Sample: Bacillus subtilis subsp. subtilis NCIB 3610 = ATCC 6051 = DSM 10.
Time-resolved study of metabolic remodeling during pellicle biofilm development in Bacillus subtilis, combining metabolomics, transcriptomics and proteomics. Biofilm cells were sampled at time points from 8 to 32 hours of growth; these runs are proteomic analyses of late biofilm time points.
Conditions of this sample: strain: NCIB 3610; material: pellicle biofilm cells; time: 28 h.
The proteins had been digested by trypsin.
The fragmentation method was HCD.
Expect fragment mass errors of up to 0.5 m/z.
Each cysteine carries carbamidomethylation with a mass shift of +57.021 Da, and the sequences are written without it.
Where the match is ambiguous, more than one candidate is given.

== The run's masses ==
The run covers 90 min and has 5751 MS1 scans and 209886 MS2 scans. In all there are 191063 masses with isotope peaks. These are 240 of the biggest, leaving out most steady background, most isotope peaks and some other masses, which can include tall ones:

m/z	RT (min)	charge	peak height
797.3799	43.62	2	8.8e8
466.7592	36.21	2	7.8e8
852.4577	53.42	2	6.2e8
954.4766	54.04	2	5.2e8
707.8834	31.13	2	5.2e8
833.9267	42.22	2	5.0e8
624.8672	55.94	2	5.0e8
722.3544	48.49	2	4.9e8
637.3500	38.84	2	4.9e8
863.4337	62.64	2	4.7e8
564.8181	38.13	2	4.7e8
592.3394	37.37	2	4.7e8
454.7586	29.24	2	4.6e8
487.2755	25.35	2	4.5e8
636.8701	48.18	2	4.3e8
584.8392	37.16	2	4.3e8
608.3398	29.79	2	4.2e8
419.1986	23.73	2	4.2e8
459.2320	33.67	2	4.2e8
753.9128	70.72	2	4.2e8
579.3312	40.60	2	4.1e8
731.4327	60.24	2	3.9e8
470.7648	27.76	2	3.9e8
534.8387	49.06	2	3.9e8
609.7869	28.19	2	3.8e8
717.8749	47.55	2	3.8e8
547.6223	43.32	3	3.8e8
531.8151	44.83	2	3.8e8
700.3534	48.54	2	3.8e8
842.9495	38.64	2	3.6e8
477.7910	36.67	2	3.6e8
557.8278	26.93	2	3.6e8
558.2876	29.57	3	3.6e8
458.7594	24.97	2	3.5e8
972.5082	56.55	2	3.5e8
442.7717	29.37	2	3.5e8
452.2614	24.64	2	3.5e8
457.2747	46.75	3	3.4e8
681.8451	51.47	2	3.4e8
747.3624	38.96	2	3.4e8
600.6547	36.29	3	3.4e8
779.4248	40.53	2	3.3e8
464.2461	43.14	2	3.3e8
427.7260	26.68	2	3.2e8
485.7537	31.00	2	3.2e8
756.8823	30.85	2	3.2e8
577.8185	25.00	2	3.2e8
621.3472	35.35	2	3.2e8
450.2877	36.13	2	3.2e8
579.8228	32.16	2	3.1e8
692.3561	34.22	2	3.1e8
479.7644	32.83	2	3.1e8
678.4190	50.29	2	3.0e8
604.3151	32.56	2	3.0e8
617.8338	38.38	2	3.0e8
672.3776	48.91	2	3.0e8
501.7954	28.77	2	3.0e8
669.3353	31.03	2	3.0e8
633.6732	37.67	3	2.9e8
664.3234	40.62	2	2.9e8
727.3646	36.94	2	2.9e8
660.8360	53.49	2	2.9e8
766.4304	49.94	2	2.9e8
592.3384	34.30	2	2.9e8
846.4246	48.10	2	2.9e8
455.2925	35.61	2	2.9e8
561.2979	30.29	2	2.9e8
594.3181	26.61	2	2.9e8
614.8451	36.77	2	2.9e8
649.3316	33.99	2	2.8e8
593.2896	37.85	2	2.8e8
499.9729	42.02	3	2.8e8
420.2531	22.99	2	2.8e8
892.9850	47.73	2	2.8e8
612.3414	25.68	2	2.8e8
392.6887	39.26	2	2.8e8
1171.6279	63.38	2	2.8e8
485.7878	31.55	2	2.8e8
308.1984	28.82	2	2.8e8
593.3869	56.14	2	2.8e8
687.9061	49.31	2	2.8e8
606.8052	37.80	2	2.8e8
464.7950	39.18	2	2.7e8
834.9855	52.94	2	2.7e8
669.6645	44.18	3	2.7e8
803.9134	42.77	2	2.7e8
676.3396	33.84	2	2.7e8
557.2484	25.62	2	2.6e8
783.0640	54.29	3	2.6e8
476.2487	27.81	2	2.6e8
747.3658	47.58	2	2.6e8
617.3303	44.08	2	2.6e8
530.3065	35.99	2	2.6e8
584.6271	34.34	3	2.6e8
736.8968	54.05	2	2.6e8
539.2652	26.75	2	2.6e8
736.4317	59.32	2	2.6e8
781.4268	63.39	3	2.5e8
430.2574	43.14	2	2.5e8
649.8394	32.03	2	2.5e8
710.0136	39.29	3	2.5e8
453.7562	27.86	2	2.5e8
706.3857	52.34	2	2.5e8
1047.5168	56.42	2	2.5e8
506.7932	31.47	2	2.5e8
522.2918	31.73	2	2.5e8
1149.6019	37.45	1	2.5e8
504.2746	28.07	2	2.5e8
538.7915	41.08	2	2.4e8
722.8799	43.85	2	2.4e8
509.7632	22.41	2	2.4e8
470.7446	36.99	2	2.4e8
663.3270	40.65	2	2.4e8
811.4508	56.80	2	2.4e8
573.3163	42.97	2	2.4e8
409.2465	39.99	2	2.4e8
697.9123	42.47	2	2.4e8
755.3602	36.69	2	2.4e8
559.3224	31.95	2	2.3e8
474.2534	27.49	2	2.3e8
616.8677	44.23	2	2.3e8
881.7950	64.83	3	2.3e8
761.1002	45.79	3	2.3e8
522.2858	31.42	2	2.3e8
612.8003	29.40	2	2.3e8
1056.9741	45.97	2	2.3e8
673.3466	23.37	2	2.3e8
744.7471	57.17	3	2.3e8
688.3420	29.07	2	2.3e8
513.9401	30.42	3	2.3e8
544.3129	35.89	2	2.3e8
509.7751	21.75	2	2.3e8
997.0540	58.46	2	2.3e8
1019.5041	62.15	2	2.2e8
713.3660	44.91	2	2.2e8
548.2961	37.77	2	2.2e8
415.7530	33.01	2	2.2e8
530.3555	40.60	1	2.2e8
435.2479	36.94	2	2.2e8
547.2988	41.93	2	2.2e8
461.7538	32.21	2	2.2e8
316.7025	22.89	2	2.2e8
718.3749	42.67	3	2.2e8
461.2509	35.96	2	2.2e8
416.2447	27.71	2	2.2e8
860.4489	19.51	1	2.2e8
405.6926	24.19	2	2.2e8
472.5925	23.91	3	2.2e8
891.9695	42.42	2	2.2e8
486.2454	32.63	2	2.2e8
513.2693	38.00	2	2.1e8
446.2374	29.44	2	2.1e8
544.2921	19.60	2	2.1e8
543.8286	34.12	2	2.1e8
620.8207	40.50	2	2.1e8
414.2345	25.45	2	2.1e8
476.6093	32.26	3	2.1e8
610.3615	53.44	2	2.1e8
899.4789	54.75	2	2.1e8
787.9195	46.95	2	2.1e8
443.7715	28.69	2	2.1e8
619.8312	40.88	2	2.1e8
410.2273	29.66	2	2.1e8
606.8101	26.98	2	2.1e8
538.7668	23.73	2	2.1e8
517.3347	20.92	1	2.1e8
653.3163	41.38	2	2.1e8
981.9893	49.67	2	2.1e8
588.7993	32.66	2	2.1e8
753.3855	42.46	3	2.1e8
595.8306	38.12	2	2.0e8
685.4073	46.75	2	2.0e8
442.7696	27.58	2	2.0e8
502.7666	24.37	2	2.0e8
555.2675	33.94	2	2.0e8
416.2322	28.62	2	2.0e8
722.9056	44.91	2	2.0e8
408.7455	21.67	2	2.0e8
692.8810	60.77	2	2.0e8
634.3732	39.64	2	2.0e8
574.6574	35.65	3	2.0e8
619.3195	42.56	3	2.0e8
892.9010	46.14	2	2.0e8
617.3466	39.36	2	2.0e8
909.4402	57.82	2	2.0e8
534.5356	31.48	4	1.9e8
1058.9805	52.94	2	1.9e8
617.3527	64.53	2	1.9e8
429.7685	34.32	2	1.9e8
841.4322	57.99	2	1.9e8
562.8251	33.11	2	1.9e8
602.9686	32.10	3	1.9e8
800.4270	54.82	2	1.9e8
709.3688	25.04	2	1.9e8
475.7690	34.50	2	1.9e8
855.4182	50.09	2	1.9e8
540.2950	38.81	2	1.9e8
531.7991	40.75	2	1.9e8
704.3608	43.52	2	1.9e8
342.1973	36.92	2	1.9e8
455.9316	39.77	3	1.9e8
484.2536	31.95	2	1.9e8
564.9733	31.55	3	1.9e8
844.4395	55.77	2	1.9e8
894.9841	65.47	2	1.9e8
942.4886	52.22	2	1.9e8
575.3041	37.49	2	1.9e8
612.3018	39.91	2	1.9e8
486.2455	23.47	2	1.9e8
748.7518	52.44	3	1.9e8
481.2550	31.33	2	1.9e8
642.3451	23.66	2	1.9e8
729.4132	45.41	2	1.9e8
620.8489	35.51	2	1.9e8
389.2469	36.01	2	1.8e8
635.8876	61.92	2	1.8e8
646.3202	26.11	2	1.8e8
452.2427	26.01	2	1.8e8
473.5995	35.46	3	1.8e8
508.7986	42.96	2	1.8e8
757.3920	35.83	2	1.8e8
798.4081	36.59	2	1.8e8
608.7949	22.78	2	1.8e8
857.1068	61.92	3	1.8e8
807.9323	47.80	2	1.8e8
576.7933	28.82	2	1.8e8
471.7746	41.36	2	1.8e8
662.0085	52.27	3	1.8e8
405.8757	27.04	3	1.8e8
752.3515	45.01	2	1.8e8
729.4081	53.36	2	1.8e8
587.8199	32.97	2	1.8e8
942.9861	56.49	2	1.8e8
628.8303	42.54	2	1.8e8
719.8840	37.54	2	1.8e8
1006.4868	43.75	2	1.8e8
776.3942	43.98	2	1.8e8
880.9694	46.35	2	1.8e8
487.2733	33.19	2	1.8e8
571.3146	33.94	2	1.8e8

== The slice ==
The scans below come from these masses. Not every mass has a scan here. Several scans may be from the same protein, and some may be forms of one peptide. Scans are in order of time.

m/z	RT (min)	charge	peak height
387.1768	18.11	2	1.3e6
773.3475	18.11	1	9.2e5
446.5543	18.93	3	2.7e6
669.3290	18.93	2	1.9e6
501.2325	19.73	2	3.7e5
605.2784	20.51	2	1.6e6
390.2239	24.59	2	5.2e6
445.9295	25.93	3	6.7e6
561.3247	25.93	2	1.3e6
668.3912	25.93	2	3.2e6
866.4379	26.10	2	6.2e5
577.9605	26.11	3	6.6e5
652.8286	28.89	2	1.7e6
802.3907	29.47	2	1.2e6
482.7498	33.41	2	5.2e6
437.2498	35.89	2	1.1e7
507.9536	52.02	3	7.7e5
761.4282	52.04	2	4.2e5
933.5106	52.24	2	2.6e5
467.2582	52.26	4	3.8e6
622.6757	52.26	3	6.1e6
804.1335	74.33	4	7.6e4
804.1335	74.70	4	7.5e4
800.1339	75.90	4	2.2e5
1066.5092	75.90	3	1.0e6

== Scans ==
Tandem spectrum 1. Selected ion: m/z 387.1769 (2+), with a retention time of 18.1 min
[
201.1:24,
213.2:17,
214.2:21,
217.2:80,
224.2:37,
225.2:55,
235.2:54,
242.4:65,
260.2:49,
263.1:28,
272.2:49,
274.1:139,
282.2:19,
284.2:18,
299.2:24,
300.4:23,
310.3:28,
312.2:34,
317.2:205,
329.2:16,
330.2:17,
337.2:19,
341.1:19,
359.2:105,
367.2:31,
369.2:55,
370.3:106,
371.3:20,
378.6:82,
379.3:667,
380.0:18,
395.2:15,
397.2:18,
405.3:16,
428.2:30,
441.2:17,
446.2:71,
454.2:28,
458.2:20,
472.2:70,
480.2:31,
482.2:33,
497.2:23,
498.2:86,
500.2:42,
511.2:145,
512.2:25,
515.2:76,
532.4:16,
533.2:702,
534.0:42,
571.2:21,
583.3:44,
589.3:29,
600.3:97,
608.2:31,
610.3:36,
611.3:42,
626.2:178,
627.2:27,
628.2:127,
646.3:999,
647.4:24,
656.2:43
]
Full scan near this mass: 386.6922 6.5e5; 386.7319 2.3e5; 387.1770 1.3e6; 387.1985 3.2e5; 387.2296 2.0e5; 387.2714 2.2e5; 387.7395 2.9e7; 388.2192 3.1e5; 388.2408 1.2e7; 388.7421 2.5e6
Leading candidate: FDGSGYK
Confidence in the match: 90%
Fragment matches:
a2: 235.2
b2: 263.1
y2: 310.3
y3: 367.2
b5-18: 446.2
y4: 454.2
y5: 511.2
y5 iso1: 512.2
y6-18: 608.2
y6: 626.2

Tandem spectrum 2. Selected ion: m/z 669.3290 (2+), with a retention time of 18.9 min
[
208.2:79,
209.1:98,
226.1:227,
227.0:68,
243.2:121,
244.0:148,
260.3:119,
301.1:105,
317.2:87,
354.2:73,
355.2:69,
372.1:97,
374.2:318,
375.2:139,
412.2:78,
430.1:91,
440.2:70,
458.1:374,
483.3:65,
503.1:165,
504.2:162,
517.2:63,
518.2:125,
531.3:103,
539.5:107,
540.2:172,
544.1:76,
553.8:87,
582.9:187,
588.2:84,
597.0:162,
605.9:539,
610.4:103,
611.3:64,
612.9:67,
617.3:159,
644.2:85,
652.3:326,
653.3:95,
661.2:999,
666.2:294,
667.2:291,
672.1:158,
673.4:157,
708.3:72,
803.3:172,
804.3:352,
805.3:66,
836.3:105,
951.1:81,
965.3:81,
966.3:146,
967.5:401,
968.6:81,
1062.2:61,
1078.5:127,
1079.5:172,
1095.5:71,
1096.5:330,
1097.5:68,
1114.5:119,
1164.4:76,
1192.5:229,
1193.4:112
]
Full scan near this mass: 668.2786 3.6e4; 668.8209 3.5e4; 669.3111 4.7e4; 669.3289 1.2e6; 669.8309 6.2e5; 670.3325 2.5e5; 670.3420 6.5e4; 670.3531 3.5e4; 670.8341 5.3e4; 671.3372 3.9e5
Leading candidate: KNEYHYEGGIK
Confidence in the match: 99%
Fragment matches:
b2-17: 226.1
y3: 317.2
b3-18: 354.2
b3: 372.1
y4: 374.2
y5: 503.1
b4-18: 517.2
b4-17: 518.2
prec-17^2+: 661.2
y6: 666.2
b5: 672.1
y7: 803.3
y8: 966.3
y9: 1095.5

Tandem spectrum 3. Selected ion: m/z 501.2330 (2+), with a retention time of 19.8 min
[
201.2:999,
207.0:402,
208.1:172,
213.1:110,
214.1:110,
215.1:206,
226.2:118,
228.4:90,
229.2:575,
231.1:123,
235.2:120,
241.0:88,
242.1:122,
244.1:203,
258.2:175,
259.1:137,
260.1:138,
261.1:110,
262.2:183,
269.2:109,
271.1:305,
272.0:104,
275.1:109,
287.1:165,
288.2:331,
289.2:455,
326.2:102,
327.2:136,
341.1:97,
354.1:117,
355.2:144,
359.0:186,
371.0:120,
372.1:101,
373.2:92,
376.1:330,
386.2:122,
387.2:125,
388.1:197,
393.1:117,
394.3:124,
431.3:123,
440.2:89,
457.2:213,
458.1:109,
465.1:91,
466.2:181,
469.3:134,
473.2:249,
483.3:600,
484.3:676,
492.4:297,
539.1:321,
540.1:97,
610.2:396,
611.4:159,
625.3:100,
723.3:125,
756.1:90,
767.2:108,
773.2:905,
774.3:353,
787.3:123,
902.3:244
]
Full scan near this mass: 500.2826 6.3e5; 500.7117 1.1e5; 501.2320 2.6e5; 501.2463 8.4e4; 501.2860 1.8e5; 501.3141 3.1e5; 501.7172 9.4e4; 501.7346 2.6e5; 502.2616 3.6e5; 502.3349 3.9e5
Leading candidate: VEYAYNDK
Confidence in the match: 99%
Fragment matches:
a2: 201.2
b2: 229.2
y2-18: 244.1
y2: 262.2
y3: 376.1
y6^2+: 387.2
prec-18^2+: 492.4
y4: 539.1
y4 iso1: 540.1
y5: 610.2
y5 iso1: 611.4
b6-17: 723.3
y6: 773.2
y6 iso1: 774.3
y7: 902.3

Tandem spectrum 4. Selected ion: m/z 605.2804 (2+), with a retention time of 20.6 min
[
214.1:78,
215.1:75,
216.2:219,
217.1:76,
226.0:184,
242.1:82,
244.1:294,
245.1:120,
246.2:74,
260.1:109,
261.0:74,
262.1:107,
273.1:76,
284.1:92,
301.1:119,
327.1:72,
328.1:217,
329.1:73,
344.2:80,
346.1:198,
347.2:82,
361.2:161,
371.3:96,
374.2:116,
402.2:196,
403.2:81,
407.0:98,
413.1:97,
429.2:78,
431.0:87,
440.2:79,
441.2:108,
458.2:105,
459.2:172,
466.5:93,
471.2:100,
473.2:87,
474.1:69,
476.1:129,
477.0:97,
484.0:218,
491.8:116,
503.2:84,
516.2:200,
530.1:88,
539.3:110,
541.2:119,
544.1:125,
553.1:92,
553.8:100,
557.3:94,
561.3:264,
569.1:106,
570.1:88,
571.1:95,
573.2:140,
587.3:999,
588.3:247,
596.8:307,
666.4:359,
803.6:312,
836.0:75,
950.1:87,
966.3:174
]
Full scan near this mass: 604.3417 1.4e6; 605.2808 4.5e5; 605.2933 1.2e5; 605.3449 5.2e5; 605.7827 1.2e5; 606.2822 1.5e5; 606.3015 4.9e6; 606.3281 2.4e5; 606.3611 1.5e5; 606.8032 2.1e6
Compared with scan 2, the neutral mass is about 128.10 Da lighter. Shared peaks include that scan's y4, y5, y6, y7 and y8. Shifted by that mass: scan 2's b3 to 244.1 (b2 here), b5 to 544.1 (b4 here).
Leading candidate: NEYHYEGGIK
Confidence in the match: 99%
Fragment matches:
a2: 216.2
b2-18: 226.0
y2-18: 242.1
b2: 244.1
y2: 260.1
y4: 374.2
y7^2+: 402.2
b3: 407.0
y8^2+: 484.0
y5: 503.2
a4: 516.2
b4: 544.1
y6: 666.4
y7: 803.6
y8: 966.3

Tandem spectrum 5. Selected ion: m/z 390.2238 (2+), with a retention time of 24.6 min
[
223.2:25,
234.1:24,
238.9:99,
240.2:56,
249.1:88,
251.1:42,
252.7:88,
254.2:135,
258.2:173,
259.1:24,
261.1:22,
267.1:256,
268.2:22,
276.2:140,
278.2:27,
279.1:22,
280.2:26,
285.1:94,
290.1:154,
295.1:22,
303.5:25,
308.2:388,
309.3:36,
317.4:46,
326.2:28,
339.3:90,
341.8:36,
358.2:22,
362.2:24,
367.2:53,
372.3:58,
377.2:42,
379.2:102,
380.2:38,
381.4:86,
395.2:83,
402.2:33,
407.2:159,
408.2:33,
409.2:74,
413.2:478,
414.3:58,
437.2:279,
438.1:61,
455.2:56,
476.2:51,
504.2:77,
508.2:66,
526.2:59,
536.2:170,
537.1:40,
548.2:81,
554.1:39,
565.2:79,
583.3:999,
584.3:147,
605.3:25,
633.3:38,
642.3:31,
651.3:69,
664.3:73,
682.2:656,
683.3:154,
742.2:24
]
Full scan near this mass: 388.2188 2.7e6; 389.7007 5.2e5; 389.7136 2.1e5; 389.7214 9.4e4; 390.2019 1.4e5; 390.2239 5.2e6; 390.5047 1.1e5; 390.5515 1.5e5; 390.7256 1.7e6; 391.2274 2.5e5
Leading candidate: PVGIHEK
Confidence in the match: 99%
Fragment matches:
b5^2+: 252.7
b3: 254.2
y2-18: 258.2
y2: 276.2
b4: 367.2
prec-18^2+: 381.4
y3-18: 395.2
y3: 413.2
y3 iso1: 414.3
b5: 504.2
y4-18: 508.2
y4: 526.2
y5: 583.3
y5 iso1: 584.3
b6: 633.3
y6: 682.2
y6 iso1: 683.3

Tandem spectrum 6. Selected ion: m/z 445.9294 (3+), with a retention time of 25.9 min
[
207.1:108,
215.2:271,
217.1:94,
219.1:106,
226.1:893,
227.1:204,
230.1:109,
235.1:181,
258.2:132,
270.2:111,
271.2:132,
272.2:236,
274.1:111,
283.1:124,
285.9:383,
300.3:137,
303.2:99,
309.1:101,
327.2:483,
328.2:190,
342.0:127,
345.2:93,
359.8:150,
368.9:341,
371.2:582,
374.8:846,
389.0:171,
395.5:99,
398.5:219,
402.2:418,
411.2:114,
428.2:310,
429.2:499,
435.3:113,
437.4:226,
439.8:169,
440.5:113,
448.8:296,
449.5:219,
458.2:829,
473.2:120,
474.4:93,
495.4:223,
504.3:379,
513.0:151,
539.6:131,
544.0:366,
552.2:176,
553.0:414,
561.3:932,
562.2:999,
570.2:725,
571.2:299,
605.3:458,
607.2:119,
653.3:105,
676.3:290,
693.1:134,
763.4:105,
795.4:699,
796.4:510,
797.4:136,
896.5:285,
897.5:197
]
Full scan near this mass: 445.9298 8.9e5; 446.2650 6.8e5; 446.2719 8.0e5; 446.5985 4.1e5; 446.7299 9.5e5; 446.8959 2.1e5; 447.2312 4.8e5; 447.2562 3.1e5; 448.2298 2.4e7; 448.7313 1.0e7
Leading candidate: TLPQTPKPGLQR
Confidence in the match: 99%
Fragment matches:
b2: 215.2
y2: 303.2
y10^3+ or b7-18^2+: 374.8
y7^2+: 398.5
y8^2+: 448.8
y4: 473.2
y9^2+: 513.0
y10^2+: 561.3
y5: 570.2
y5 iso1: 571.2
y7: 795.4
y8: 896.5
y8 iso1: 897.5

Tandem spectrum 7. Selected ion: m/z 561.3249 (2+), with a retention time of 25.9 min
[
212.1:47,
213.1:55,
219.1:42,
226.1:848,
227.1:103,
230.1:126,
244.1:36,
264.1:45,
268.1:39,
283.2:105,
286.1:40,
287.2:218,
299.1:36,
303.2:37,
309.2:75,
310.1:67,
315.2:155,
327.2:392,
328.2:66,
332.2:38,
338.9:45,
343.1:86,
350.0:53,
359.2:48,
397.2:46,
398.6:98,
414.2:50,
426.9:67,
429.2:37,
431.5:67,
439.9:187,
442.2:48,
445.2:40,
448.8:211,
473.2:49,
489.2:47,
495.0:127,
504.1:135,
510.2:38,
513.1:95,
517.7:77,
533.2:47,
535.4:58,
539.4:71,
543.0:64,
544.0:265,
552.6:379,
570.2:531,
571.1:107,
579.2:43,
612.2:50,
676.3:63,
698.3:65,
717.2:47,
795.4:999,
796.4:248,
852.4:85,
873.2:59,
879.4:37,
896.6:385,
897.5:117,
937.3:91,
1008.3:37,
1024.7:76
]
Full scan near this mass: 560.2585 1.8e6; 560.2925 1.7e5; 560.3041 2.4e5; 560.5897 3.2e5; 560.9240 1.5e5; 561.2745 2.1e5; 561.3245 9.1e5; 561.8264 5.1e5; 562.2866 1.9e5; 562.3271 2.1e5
Against scan 6, this peptide measures about 214.13 Da lighter. The two peak together, so the shorter may have broken off the longer in the ion source. Recurring here: scan 6's y2, y4, y5, y7, y7^2+, y8, y8^2+ and y9^2+.
Leading candidate: PQTPKPGLQR
Confidence in the match: 99%
Fragment matches:
b2: 226.1
a3: 299.1
y2: 303.2
b3-18: 309.2
b3: 327.2
y7^2+: 398.6
y8-18^2+: 439.9
y8^2+: 448.8
y4: 473.2
y9^2+: 513.1
b5-17: 535.4
prec-18^2+: 552.6
y5: 570.2
y5 iso1: 571.1
y7: 795.4
y7 iso1: 796.4
y8: 896.6
y8 iso1: 897.5
y9: 1024.7

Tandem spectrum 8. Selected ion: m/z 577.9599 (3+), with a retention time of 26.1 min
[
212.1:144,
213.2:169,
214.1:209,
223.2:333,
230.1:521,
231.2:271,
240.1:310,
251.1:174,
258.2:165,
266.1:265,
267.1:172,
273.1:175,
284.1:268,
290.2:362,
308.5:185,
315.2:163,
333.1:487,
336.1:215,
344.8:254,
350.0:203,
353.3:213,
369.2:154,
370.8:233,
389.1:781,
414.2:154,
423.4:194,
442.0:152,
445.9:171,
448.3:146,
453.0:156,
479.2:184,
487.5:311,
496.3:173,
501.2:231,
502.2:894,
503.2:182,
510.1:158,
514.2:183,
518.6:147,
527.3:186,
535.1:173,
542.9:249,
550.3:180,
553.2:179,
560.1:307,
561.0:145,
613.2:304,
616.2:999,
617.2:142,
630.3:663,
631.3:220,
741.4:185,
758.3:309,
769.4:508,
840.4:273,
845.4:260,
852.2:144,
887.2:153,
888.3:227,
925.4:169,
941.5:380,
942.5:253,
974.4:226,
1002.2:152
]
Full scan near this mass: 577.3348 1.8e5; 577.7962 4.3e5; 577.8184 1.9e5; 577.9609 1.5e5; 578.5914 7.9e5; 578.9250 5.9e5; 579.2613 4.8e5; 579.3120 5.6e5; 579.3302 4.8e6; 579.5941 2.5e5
Leading candidate: KHSLSYEEQQLVDR
Confidence in the match: 99%
Fragment matches:
b2: 266.1
y2: 290.2
b3-17: 336.1
y3: 389.1
b7-18^2+: 414.2
b7^2+: 423.4
b8^2+: 487.5
y4: 502.2
y4 iso1: 503.2
b5: 553.2
y5-17: 613.2
b10^2+: 616.2
y5: 630.3
y5 iso1: 631.3
y6: 758.3
b7: 845.4
b8: 974.4

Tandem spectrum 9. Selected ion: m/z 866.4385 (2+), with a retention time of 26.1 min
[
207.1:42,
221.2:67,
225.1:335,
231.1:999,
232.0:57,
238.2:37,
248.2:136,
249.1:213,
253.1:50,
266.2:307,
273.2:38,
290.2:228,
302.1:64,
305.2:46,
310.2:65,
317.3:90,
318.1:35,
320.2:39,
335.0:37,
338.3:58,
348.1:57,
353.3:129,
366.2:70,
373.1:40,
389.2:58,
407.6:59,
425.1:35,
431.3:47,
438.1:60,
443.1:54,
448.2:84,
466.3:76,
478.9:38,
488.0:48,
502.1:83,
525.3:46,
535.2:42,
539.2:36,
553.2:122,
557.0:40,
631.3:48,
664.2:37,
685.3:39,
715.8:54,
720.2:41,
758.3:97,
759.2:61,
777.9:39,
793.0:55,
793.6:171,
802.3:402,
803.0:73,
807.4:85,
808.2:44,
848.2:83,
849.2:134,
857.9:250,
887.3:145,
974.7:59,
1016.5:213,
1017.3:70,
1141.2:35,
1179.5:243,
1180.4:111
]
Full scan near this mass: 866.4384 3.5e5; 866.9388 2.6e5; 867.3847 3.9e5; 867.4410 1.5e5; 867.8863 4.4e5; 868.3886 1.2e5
Same neutral mass as scan 8, in a different charge state and at about the same time. The peaks in common include that scan's b2, b5, y2, y3, y4 and y6.
Leading candidate: KHSLSYEEQQLVDR
Confidence in the match: 99%
Fragment matches:
a2: 238.2
b2-18: 248.2
b2-17: 249.1
b2: 266.2
y2-17: 273.2
y2: 290.2
b3-18: 335.0
b3: 353.3
y3: 389.2
a4: 438.1
b4-18: 448.2
b4: 466.3
y4: 502.1
a5: 525.3
b5-18: 535.2
b5: 553.2
y6: 758.3
y6 iso1: 759.2
y13-18^2+: 793.6
y13^2+: 802.3
y7: 887.3
y8: 1016.5
y8 iso1: 1017.3
y9: 1179.5
y9 iso1: 1180.4

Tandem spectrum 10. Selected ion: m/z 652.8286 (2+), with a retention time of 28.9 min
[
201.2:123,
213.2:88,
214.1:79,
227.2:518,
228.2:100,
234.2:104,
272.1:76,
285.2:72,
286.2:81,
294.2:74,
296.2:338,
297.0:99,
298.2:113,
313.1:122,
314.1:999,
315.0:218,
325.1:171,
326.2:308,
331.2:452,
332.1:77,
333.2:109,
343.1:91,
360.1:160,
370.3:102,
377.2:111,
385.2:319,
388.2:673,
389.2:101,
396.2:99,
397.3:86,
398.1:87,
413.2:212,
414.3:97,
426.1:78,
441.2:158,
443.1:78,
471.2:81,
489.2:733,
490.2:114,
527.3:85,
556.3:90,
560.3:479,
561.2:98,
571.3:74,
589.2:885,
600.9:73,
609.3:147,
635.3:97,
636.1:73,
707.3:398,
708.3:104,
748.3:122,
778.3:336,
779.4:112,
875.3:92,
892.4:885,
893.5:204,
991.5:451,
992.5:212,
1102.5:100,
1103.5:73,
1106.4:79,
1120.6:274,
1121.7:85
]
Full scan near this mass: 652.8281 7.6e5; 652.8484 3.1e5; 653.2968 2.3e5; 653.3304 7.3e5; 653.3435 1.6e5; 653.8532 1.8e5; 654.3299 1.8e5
Leading candidate: SPEVNAFATGPSK
Confidence in the match: 99%
Fragment matches:
y2: 234.2
a3: 286.2
b3-18: 296.2
b3: 314.1
y3: 331.2
y4-18: 370.3
y4: 388.2
y4 iso1: 389.2
b4: 413.2
y5-18: 471.2
y5: 489.2
y5 iso1: 490.2
b5: 527.3
y6: 560.3
y6 iso1: 561.2
y12^2+: 609.3
y7: 707.3
y7 iso1: 708.3
y8: 778.3
y8 iso1: 779.4
y9: 892.4
y9 iso1: 893.5
y10: 991.5
y10 iso1: 992.5
y11-18: 1102.5
y11: 1120.6
y11 iso1: 1121.7

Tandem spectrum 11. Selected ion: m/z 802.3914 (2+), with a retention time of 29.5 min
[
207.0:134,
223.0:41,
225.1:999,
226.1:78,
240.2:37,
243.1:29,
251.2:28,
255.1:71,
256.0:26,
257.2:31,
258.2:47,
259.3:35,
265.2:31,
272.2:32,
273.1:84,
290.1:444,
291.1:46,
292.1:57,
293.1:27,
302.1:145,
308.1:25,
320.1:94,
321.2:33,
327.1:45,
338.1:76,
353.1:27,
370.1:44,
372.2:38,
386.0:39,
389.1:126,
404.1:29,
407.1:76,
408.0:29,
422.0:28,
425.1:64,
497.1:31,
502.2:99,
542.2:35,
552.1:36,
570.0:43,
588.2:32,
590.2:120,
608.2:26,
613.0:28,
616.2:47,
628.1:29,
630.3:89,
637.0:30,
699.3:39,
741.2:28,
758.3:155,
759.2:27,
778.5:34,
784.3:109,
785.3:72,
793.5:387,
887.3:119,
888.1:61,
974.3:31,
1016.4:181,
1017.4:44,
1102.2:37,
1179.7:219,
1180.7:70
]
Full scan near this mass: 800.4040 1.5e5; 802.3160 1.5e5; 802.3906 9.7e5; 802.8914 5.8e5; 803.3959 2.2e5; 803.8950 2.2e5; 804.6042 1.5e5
Against scan 8, the neutral mass is about 128.09 Da lighter. Recurring here: that scan's y2, y3, y4, y5 and y6. Shifted by that mass: scan 8's b5 to 425.1 (b4 here).
Leading candidate: HSLSYEEQQLVDR
Confidence in the match: 99%
Fragment matches:
b2-18: 207.0
b2: 225.1
y2-17: 273.1
y2: 290.1
b3-18: 320.1
b3: 338.1
y3-17: 372.2
y3: 389.1
b4-18: 407.1
b4-18 iso1: 408.0
b4: 425.1
y4: 502.2
b5: 588.2
y9^2+: 590.2
y5: 630.3
b6-18: 699.3
y6: 758.3
y6 iso1: 759.2
prec-18^2+: 793.5
y7: 887.3
y7 iso1: 888.1
b8: 974.3
y8: 1016.4
y8 iso1: 1017.4
y9: 1179.7
y9 iso1: 1180.7

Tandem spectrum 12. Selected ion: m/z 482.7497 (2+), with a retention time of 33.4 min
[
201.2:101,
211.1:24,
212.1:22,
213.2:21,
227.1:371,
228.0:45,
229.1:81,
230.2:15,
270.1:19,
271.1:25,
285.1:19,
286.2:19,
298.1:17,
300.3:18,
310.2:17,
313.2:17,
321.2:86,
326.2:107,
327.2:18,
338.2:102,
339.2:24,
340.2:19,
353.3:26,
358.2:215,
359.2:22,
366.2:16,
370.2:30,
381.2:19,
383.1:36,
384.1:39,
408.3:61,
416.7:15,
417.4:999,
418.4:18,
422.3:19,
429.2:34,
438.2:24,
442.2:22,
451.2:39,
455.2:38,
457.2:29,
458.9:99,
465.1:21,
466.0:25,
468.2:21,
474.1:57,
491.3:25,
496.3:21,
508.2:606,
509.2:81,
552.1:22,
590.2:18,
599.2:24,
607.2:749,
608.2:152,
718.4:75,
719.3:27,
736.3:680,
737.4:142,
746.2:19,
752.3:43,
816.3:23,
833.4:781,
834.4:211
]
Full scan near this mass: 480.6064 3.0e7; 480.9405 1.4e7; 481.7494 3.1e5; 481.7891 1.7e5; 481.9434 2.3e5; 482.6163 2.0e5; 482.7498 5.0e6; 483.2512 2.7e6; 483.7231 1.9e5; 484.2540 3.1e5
Leading candidate: MPEVGIYR
Confidence in the match: 99%
Fragment matches:
a2: 201.2
b2-18: 211.1
b2: 229.1
y2-17: 321.2
y2: 338.2
b3: 358.2
b3 iso1: 359.2
y7^2+: 417.4
a4: 429.2
y3: 451.2
b4: 457.2
y4-17: 491.3
b5-18: 496.3
y4: 508.2
y4 iso1: 509.2
y5: 607.2
y5 iso1: 608.2
y6-18: 718.4
y6: 736.3
y6 iso1: 737.4
y7: 833.4
y7 iso1: 834.4

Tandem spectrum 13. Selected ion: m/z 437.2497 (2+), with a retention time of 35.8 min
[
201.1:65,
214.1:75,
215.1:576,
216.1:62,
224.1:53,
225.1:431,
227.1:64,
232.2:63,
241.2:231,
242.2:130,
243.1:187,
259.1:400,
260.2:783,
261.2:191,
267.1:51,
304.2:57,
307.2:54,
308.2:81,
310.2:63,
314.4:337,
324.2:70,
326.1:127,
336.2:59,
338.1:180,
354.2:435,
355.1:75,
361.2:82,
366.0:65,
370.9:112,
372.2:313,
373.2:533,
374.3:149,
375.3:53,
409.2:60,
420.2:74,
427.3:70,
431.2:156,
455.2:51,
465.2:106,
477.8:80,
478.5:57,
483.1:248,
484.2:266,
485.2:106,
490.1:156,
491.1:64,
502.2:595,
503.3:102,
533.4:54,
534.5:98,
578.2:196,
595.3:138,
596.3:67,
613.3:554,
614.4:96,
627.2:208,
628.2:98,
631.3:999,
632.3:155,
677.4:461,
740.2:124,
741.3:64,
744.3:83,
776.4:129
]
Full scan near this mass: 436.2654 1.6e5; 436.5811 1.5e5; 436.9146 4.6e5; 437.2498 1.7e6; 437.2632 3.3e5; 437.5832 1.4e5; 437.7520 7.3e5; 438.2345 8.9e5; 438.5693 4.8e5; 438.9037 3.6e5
Leading candidate: ELEELLK
Confidence in the match: 65%
Close rivals: EIEELIK (30%)
Fragment matches for the leading candidate:
a2: 215.1
b2-18: 225.1
b2: 243.1
y2: 260.2
b3-18: 354.2
b3-18 iso1: 355.1
b3: 372.2
y3: 373.2
y3 iso1: 374.3
b4-18: 483.1
y4-18: 484.2
y4-18 iso1: 485.2
y4: 502.2
y4 iso1: 503.3
y5: 631.3
y5 iso1: 632.3
y6: 744.3

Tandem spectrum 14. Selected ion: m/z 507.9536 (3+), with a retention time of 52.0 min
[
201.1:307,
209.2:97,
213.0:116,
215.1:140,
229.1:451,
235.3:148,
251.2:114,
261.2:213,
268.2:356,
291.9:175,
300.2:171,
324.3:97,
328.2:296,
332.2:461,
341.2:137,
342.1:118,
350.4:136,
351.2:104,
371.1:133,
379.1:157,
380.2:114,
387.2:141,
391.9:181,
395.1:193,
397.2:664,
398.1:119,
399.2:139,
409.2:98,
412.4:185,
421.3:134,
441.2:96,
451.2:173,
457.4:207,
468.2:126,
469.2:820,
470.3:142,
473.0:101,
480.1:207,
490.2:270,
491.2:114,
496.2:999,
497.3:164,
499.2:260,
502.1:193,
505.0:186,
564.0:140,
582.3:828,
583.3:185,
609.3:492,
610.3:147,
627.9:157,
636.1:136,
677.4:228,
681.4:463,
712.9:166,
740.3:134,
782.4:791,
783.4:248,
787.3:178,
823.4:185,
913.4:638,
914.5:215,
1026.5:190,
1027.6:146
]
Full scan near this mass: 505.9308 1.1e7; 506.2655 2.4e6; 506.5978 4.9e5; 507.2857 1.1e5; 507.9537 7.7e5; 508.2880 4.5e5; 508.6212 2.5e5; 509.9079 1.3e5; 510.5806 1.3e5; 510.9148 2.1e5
Leading candidate: PAVEVIMTVLHAGGK
Confidence in the match: 99%
Fragment matches:
y5^2+: 235.3
y3: 261.2
b3: 268.2
y6^2+: 291.9
y4: 332.2
y7^2+: 341.2
b7^2+: 371.1
b4-18: 379.1
y8^2+: 391.9
b4: 397.2
b4 iso1: 398.1
b8-18^2+: 412.4
b8^2+: 421.3
y5-18: 451.2
y9^2+: 457.4
y5: 469.2
y5 iso1: 470.3
b5: 496.2
b5 iso1: 497.3
prec-18^3+: 502.1
y6: 582.3
y6 iso1: 583.3
b6: 609.3
b6 iso1: 610.3
y12^2+: 627.9
y13^2+: 677.4
y7: 681.4
y14^2+: 712.9
b7: 740.3
y8: 782.4
y8 iso1: 783.4
b8-18: 823.4
y9: 913.4
y9 iso1: 914.5
y10: 1026.5
y10 iso1: 1027.6

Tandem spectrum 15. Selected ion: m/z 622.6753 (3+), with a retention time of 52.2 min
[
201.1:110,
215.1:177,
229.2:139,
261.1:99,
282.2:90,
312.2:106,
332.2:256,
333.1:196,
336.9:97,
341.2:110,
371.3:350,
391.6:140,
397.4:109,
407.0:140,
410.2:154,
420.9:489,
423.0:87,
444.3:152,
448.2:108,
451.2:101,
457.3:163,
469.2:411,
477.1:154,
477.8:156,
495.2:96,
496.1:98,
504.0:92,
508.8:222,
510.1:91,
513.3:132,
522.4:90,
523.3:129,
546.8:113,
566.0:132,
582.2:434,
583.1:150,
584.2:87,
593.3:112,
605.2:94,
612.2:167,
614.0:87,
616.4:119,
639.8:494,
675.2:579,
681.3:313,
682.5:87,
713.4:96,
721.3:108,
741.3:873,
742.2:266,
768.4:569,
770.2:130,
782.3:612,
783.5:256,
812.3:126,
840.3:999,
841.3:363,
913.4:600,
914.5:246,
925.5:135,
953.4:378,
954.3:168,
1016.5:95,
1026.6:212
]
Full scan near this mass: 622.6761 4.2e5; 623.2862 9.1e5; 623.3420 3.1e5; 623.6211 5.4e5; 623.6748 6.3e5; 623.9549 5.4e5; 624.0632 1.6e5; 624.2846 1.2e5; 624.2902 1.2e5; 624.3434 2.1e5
Against scan 14, the neutral mass is about 344.17 Da heavier. Recurring here: that scan's y5, y6, y7, y7^2+, y8, y9, y9^2+ and y10. Moved by the same mass, divided by the ion's charge: scan 14's b3 to 612.2 (b6 here), b4 to 741.3 (b7 here), b5 to 840.3 (b8 here), b6 to 953.4 (b9 here), b8^2+ to 593.3 (b11^2+ here).
Leading candidate: MGRPAVEVIMTVLHAGGK
Confidence in the match: 99%
Fragment matches:
y3: 261.1
y4: 332.2
y7^2+: 341.2
b7^2+: 371.3
b8^2+: 420.9
y9^2+: 457.3
y5: 469.2
b9^2+: 477.1
y6: 582.2
y6 iso1: 583.1
b11^2+: 593.3
b6: 612.2
y7: 681.3
y7 iso1: 682.5
b7: 741.3
b7 iso1: 742.2
b14^2+: 768.4
y8: 782.3
y8 iso1: 783.5
b8: 840.3
b8 iso1: 841.3
y9: 913.4
y9 iso1: 914.5
b9: 953.4
b9 iso1: 954.3
y10: 1026.6

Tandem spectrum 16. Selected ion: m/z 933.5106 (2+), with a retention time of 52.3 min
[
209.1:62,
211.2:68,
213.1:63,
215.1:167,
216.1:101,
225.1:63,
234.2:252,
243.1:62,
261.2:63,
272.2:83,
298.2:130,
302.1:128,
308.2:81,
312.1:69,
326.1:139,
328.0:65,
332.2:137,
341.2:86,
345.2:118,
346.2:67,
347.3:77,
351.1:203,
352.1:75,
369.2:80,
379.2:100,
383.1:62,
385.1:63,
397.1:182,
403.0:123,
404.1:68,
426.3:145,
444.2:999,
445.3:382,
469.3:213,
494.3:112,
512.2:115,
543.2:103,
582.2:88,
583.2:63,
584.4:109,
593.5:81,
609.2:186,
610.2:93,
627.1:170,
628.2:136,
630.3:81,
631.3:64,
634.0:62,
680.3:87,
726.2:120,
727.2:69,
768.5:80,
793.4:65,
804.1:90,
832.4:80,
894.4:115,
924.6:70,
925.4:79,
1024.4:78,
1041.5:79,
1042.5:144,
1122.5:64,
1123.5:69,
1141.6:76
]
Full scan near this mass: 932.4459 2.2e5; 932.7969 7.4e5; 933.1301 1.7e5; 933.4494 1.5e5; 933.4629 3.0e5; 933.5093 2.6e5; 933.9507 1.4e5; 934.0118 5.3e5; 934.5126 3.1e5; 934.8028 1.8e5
Same neutral mass as scan 15, at another charge and at about the same time. The peaks in common include scan 15's b11^2+, y3, y4, y5 and y6.
Leading candidate: MGRPAVEVIMTVLHAGGK
Confidence in the match: 90%
Fragment matches:
y3-18: 243.1
y3: 261.2
b3-17: 328.0
y4: 332.2
b3: 345.2
y5: 469.3
y6: 582.2
a6: 584.4
b11^2+: 593.5
prec-18^2+: 924.6

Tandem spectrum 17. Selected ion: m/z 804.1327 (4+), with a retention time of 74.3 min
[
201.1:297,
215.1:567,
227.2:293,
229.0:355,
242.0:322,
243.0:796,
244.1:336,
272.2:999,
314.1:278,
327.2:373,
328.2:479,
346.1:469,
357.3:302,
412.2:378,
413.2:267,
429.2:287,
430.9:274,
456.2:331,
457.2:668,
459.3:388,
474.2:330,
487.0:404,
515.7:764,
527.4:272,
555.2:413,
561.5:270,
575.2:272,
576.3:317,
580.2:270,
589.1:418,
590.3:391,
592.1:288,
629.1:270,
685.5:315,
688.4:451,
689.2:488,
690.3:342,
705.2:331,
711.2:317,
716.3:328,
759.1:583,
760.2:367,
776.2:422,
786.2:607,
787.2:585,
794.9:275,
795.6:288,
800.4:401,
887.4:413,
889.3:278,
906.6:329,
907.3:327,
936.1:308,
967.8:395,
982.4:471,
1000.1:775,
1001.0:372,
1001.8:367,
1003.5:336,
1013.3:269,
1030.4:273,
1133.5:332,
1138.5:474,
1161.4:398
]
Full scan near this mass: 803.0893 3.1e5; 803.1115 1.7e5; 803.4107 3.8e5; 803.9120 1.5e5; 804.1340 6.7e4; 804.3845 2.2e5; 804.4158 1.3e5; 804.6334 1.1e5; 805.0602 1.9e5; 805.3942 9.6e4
Leading candidate: TLLQVTLEDAMDADETFEMLM(+15.99)GDKVEPR
Confidence in the match: 70%
Close rivals: TLLQVTLEDAMDADETFEM(+15.99)LMGDKVEPR (15%)
Fragment matches for the leading candidate:
y3^2+: 201.1
b2: 215.1
y2: 272.2
b3: 328.2
b4: 456.2
a5: 527.4
b14^2+: 759.1
y7: 800.4
y23^3+: 887.4
y17^2+: 1000.1

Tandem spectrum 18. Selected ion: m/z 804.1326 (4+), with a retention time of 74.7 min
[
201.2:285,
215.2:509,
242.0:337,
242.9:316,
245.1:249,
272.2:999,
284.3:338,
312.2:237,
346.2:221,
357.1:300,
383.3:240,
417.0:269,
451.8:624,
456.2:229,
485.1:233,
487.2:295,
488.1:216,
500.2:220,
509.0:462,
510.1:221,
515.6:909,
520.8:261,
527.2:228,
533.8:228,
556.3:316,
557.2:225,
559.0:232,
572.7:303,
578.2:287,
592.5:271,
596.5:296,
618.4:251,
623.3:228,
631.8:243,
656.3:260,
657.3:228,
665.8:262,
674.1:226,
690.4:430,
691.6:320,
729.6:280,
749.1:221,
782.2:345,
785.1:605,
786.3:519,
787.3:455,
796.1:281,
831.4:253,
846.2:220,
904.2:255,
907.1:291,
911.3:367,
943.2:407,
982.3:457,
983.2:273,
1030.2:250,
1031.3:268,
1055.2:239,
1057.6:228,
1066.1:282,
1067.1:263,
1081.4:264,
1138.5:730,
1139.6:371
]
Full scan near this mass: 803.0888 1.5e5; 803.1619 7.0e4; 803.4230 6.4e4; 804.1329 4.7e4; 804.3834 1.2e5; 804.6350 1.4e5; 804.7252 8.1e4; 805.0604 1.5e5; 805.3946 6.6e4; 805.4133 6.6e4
Leading candidate: TLLQVTLEDAMDADETFEMLM(+15.99)GDKVEPR
Confidence in the match: 55%
Close rivals: TLLQVTLEDAMDADETFEM(+15.99)LMGDKVEPR (35%)
Fragment matches for the leading candidate:
y3^2+: 201.2
b2: 215.2
y2: 272.2
y3-18: 383.3
b4: 456.2
y4: 500.2
y10^2+: 596.5
b6: 656.3
y13^2+: 785.1
y15^2+: 907.1

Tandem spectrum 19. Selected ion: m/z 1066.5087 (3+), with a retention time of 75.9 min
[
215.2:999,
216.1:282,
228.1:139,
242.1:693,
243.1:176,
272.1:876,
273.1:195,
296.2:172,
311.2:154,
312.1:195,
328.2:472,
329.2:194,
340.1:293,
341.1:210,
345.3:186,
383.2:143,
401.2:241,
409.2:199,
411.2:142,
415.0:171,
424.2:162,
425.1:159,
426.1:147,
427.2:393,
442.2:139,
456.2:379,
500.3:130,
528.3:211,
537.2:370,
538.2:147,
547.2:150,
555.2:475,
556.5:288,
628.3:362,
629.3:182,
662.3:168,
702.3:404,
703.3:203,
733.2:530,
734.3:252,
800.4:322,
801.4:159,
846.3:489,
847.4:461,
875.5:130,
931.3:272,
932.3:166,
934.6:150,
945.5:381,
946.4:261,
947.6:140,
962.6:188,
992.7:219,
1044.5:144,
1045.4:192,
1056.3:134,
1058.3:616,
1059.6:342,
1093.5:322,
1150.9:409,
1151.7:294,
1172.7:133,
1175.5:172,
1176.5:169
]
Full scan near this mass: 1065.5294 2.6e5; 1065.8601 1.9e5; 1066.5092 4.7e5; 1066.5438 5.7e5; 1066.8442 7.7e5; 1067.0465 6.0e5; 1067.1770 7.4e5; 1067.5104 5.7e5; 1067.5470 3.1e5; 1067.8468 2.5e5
Leading candidate: TLLQVTLEDAMDADETFEMLMGDKVEPR
Confidence in the match: 99%
Fragment matches:
b2: 215.2
y2: 272.1
b3: 328.2
y3-18: 383.2
y3: 401.2
b4: 456.2
y4: 500.3
b5: 555.2
y5: 628.3
y5 iso1: 629.3
y7: 800.4
y7 iso1: 801.4
y8: 931.3
y8 iso1: 932.3
y16^2+: 934.6
y9: 1044.5
y20^2+: 1150.9
y10: 1175.5

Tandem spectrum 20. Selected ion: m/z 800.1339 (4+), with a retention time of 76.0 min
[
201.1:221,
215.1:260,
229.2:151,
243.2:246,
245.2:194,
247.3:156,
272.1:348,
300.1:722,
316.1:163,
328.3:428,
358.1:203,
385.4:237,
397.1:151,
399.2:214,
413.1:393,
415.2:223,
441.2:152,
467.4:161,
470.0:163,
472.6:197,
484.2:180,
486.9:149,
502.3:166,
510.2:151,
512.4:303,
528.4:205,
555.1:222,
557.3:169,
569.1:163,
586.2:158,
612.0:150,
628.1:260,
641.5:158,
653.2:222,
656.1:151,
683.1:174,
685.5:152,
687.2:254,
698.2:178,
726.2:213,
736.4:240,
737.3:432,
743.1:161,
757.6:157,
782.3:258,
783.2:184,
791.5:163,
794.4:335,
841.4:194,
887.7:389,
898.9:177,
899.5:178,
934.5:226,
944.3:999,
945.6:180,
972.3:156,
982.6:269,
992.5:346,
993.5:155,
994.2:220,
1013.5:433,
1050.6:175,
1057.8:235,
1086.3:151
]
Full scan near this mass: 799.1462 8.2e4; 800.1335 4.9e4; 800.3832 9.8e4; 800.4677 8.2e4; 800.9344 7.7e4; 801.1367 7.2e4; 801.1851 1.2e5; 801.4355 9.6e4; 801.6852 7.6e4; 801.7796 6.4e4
Same neutral mass as scan 19, at another charge and at about the same time. The peaks in common include scan 19's b2, b3, y2, y5 and y16^2+.
Leading candidate: TLLQVTLEDAMDADETFEMLMGDKVEPR
Confidence in the match: 99%
Fragment matches:
y3^2+: 201.1
b2: 215.1
y2: 272.1
a3: 300.1
b3: 328.3
y5: 628.1
y6-17 or y12^2+: 726.2
y7-18: 782.3
y14^2+: 841.4
y15^2+: 898.9
y16^2+: 934.5
b9: 1013.5
y18^2+: 1057.8

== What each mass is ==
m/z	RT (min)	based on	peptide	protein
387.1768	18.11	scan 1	FDGSGYK	gyrB
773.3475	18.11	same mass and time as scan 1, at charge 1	FDGSGYK	gyrB
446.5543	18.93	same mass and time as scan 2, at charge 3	KNEYHYEGGIK	gyrB
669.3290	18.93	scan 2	KNEYHYEGGIK	gyrB
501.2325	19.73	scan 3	VEYAYNDK	gyrB
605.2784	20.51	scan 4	NEYHYEGGIK	gyrB
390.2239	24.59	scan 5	PVGIHEK	gyrB
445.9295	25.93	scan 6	TLPQTPKPGLQR	gyrB
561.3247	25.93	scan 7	PQTPKPGLQR	gyrB
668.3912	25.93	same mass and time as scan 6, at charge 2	TLPQTPKPGLQR	gyrB
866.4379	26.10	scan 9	KHSLSYEEQQLVDR	htpX
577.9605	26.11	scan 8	KHSLSYEEQQLVDR	htpX
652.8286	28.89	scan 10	SPEVNAFATGPSK	htpX
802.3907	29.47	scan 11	HSLSYEEQQLVDR	htpX
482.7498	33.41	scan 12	MPEVGIYR	htpX
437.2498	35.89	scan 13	ELEELLK (I or L uncertain)	gyrB (or a close relative)
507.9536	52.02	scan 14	PAVEVIMTVLHAGGK	gyrB
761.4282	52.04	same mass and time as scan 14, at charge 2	PAVEVIMTVLHAGGK	gyrB
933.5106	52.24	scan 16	MGRPAVEVIMTVLHAGGK	gyrB
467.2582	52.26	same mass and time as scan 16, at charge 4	MGRPAVEVIMTVLHAGGK	gyrB
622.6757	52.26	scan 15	MGRPAVEVIMTVLHAGGK	gyrB
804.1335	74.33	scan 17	TLLQVTLEDAMDADETFEMLM(+15.99)GDKVEPR (site uncertain)	gyrB
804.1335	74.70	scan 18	TLLQVTLEDAMDADETFEMLM(+15.99)GDKVEPR (site uncertain)	gyrB
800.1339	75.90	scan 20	TLLQVTLEDAMDADETFEMLMGDKVEPR	gyrB
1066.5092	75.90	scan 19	TLLQVTLEDAMDADETFEMLMGDKVEPR	gyrB

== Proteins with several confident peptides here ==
- Scans 1, 2, 3, 4, 5, 6, 7, 13, 14, 15, 16, 17, 18, 19 and 20: 11 peptides of DNA gyrase subunit B (gyrB, P05652). These scans cover residues 81-112, 217-227, 546-572 and 595-622 of its 638 residues. 1 of the peptides could also come from a close relative.
- Scans 8, 9, 10, 11 and 12: 4 peptides of Protease HtpX homolog (htpX, O31657). These scans cover residues 83-96 and 109-129 of its 298 residues.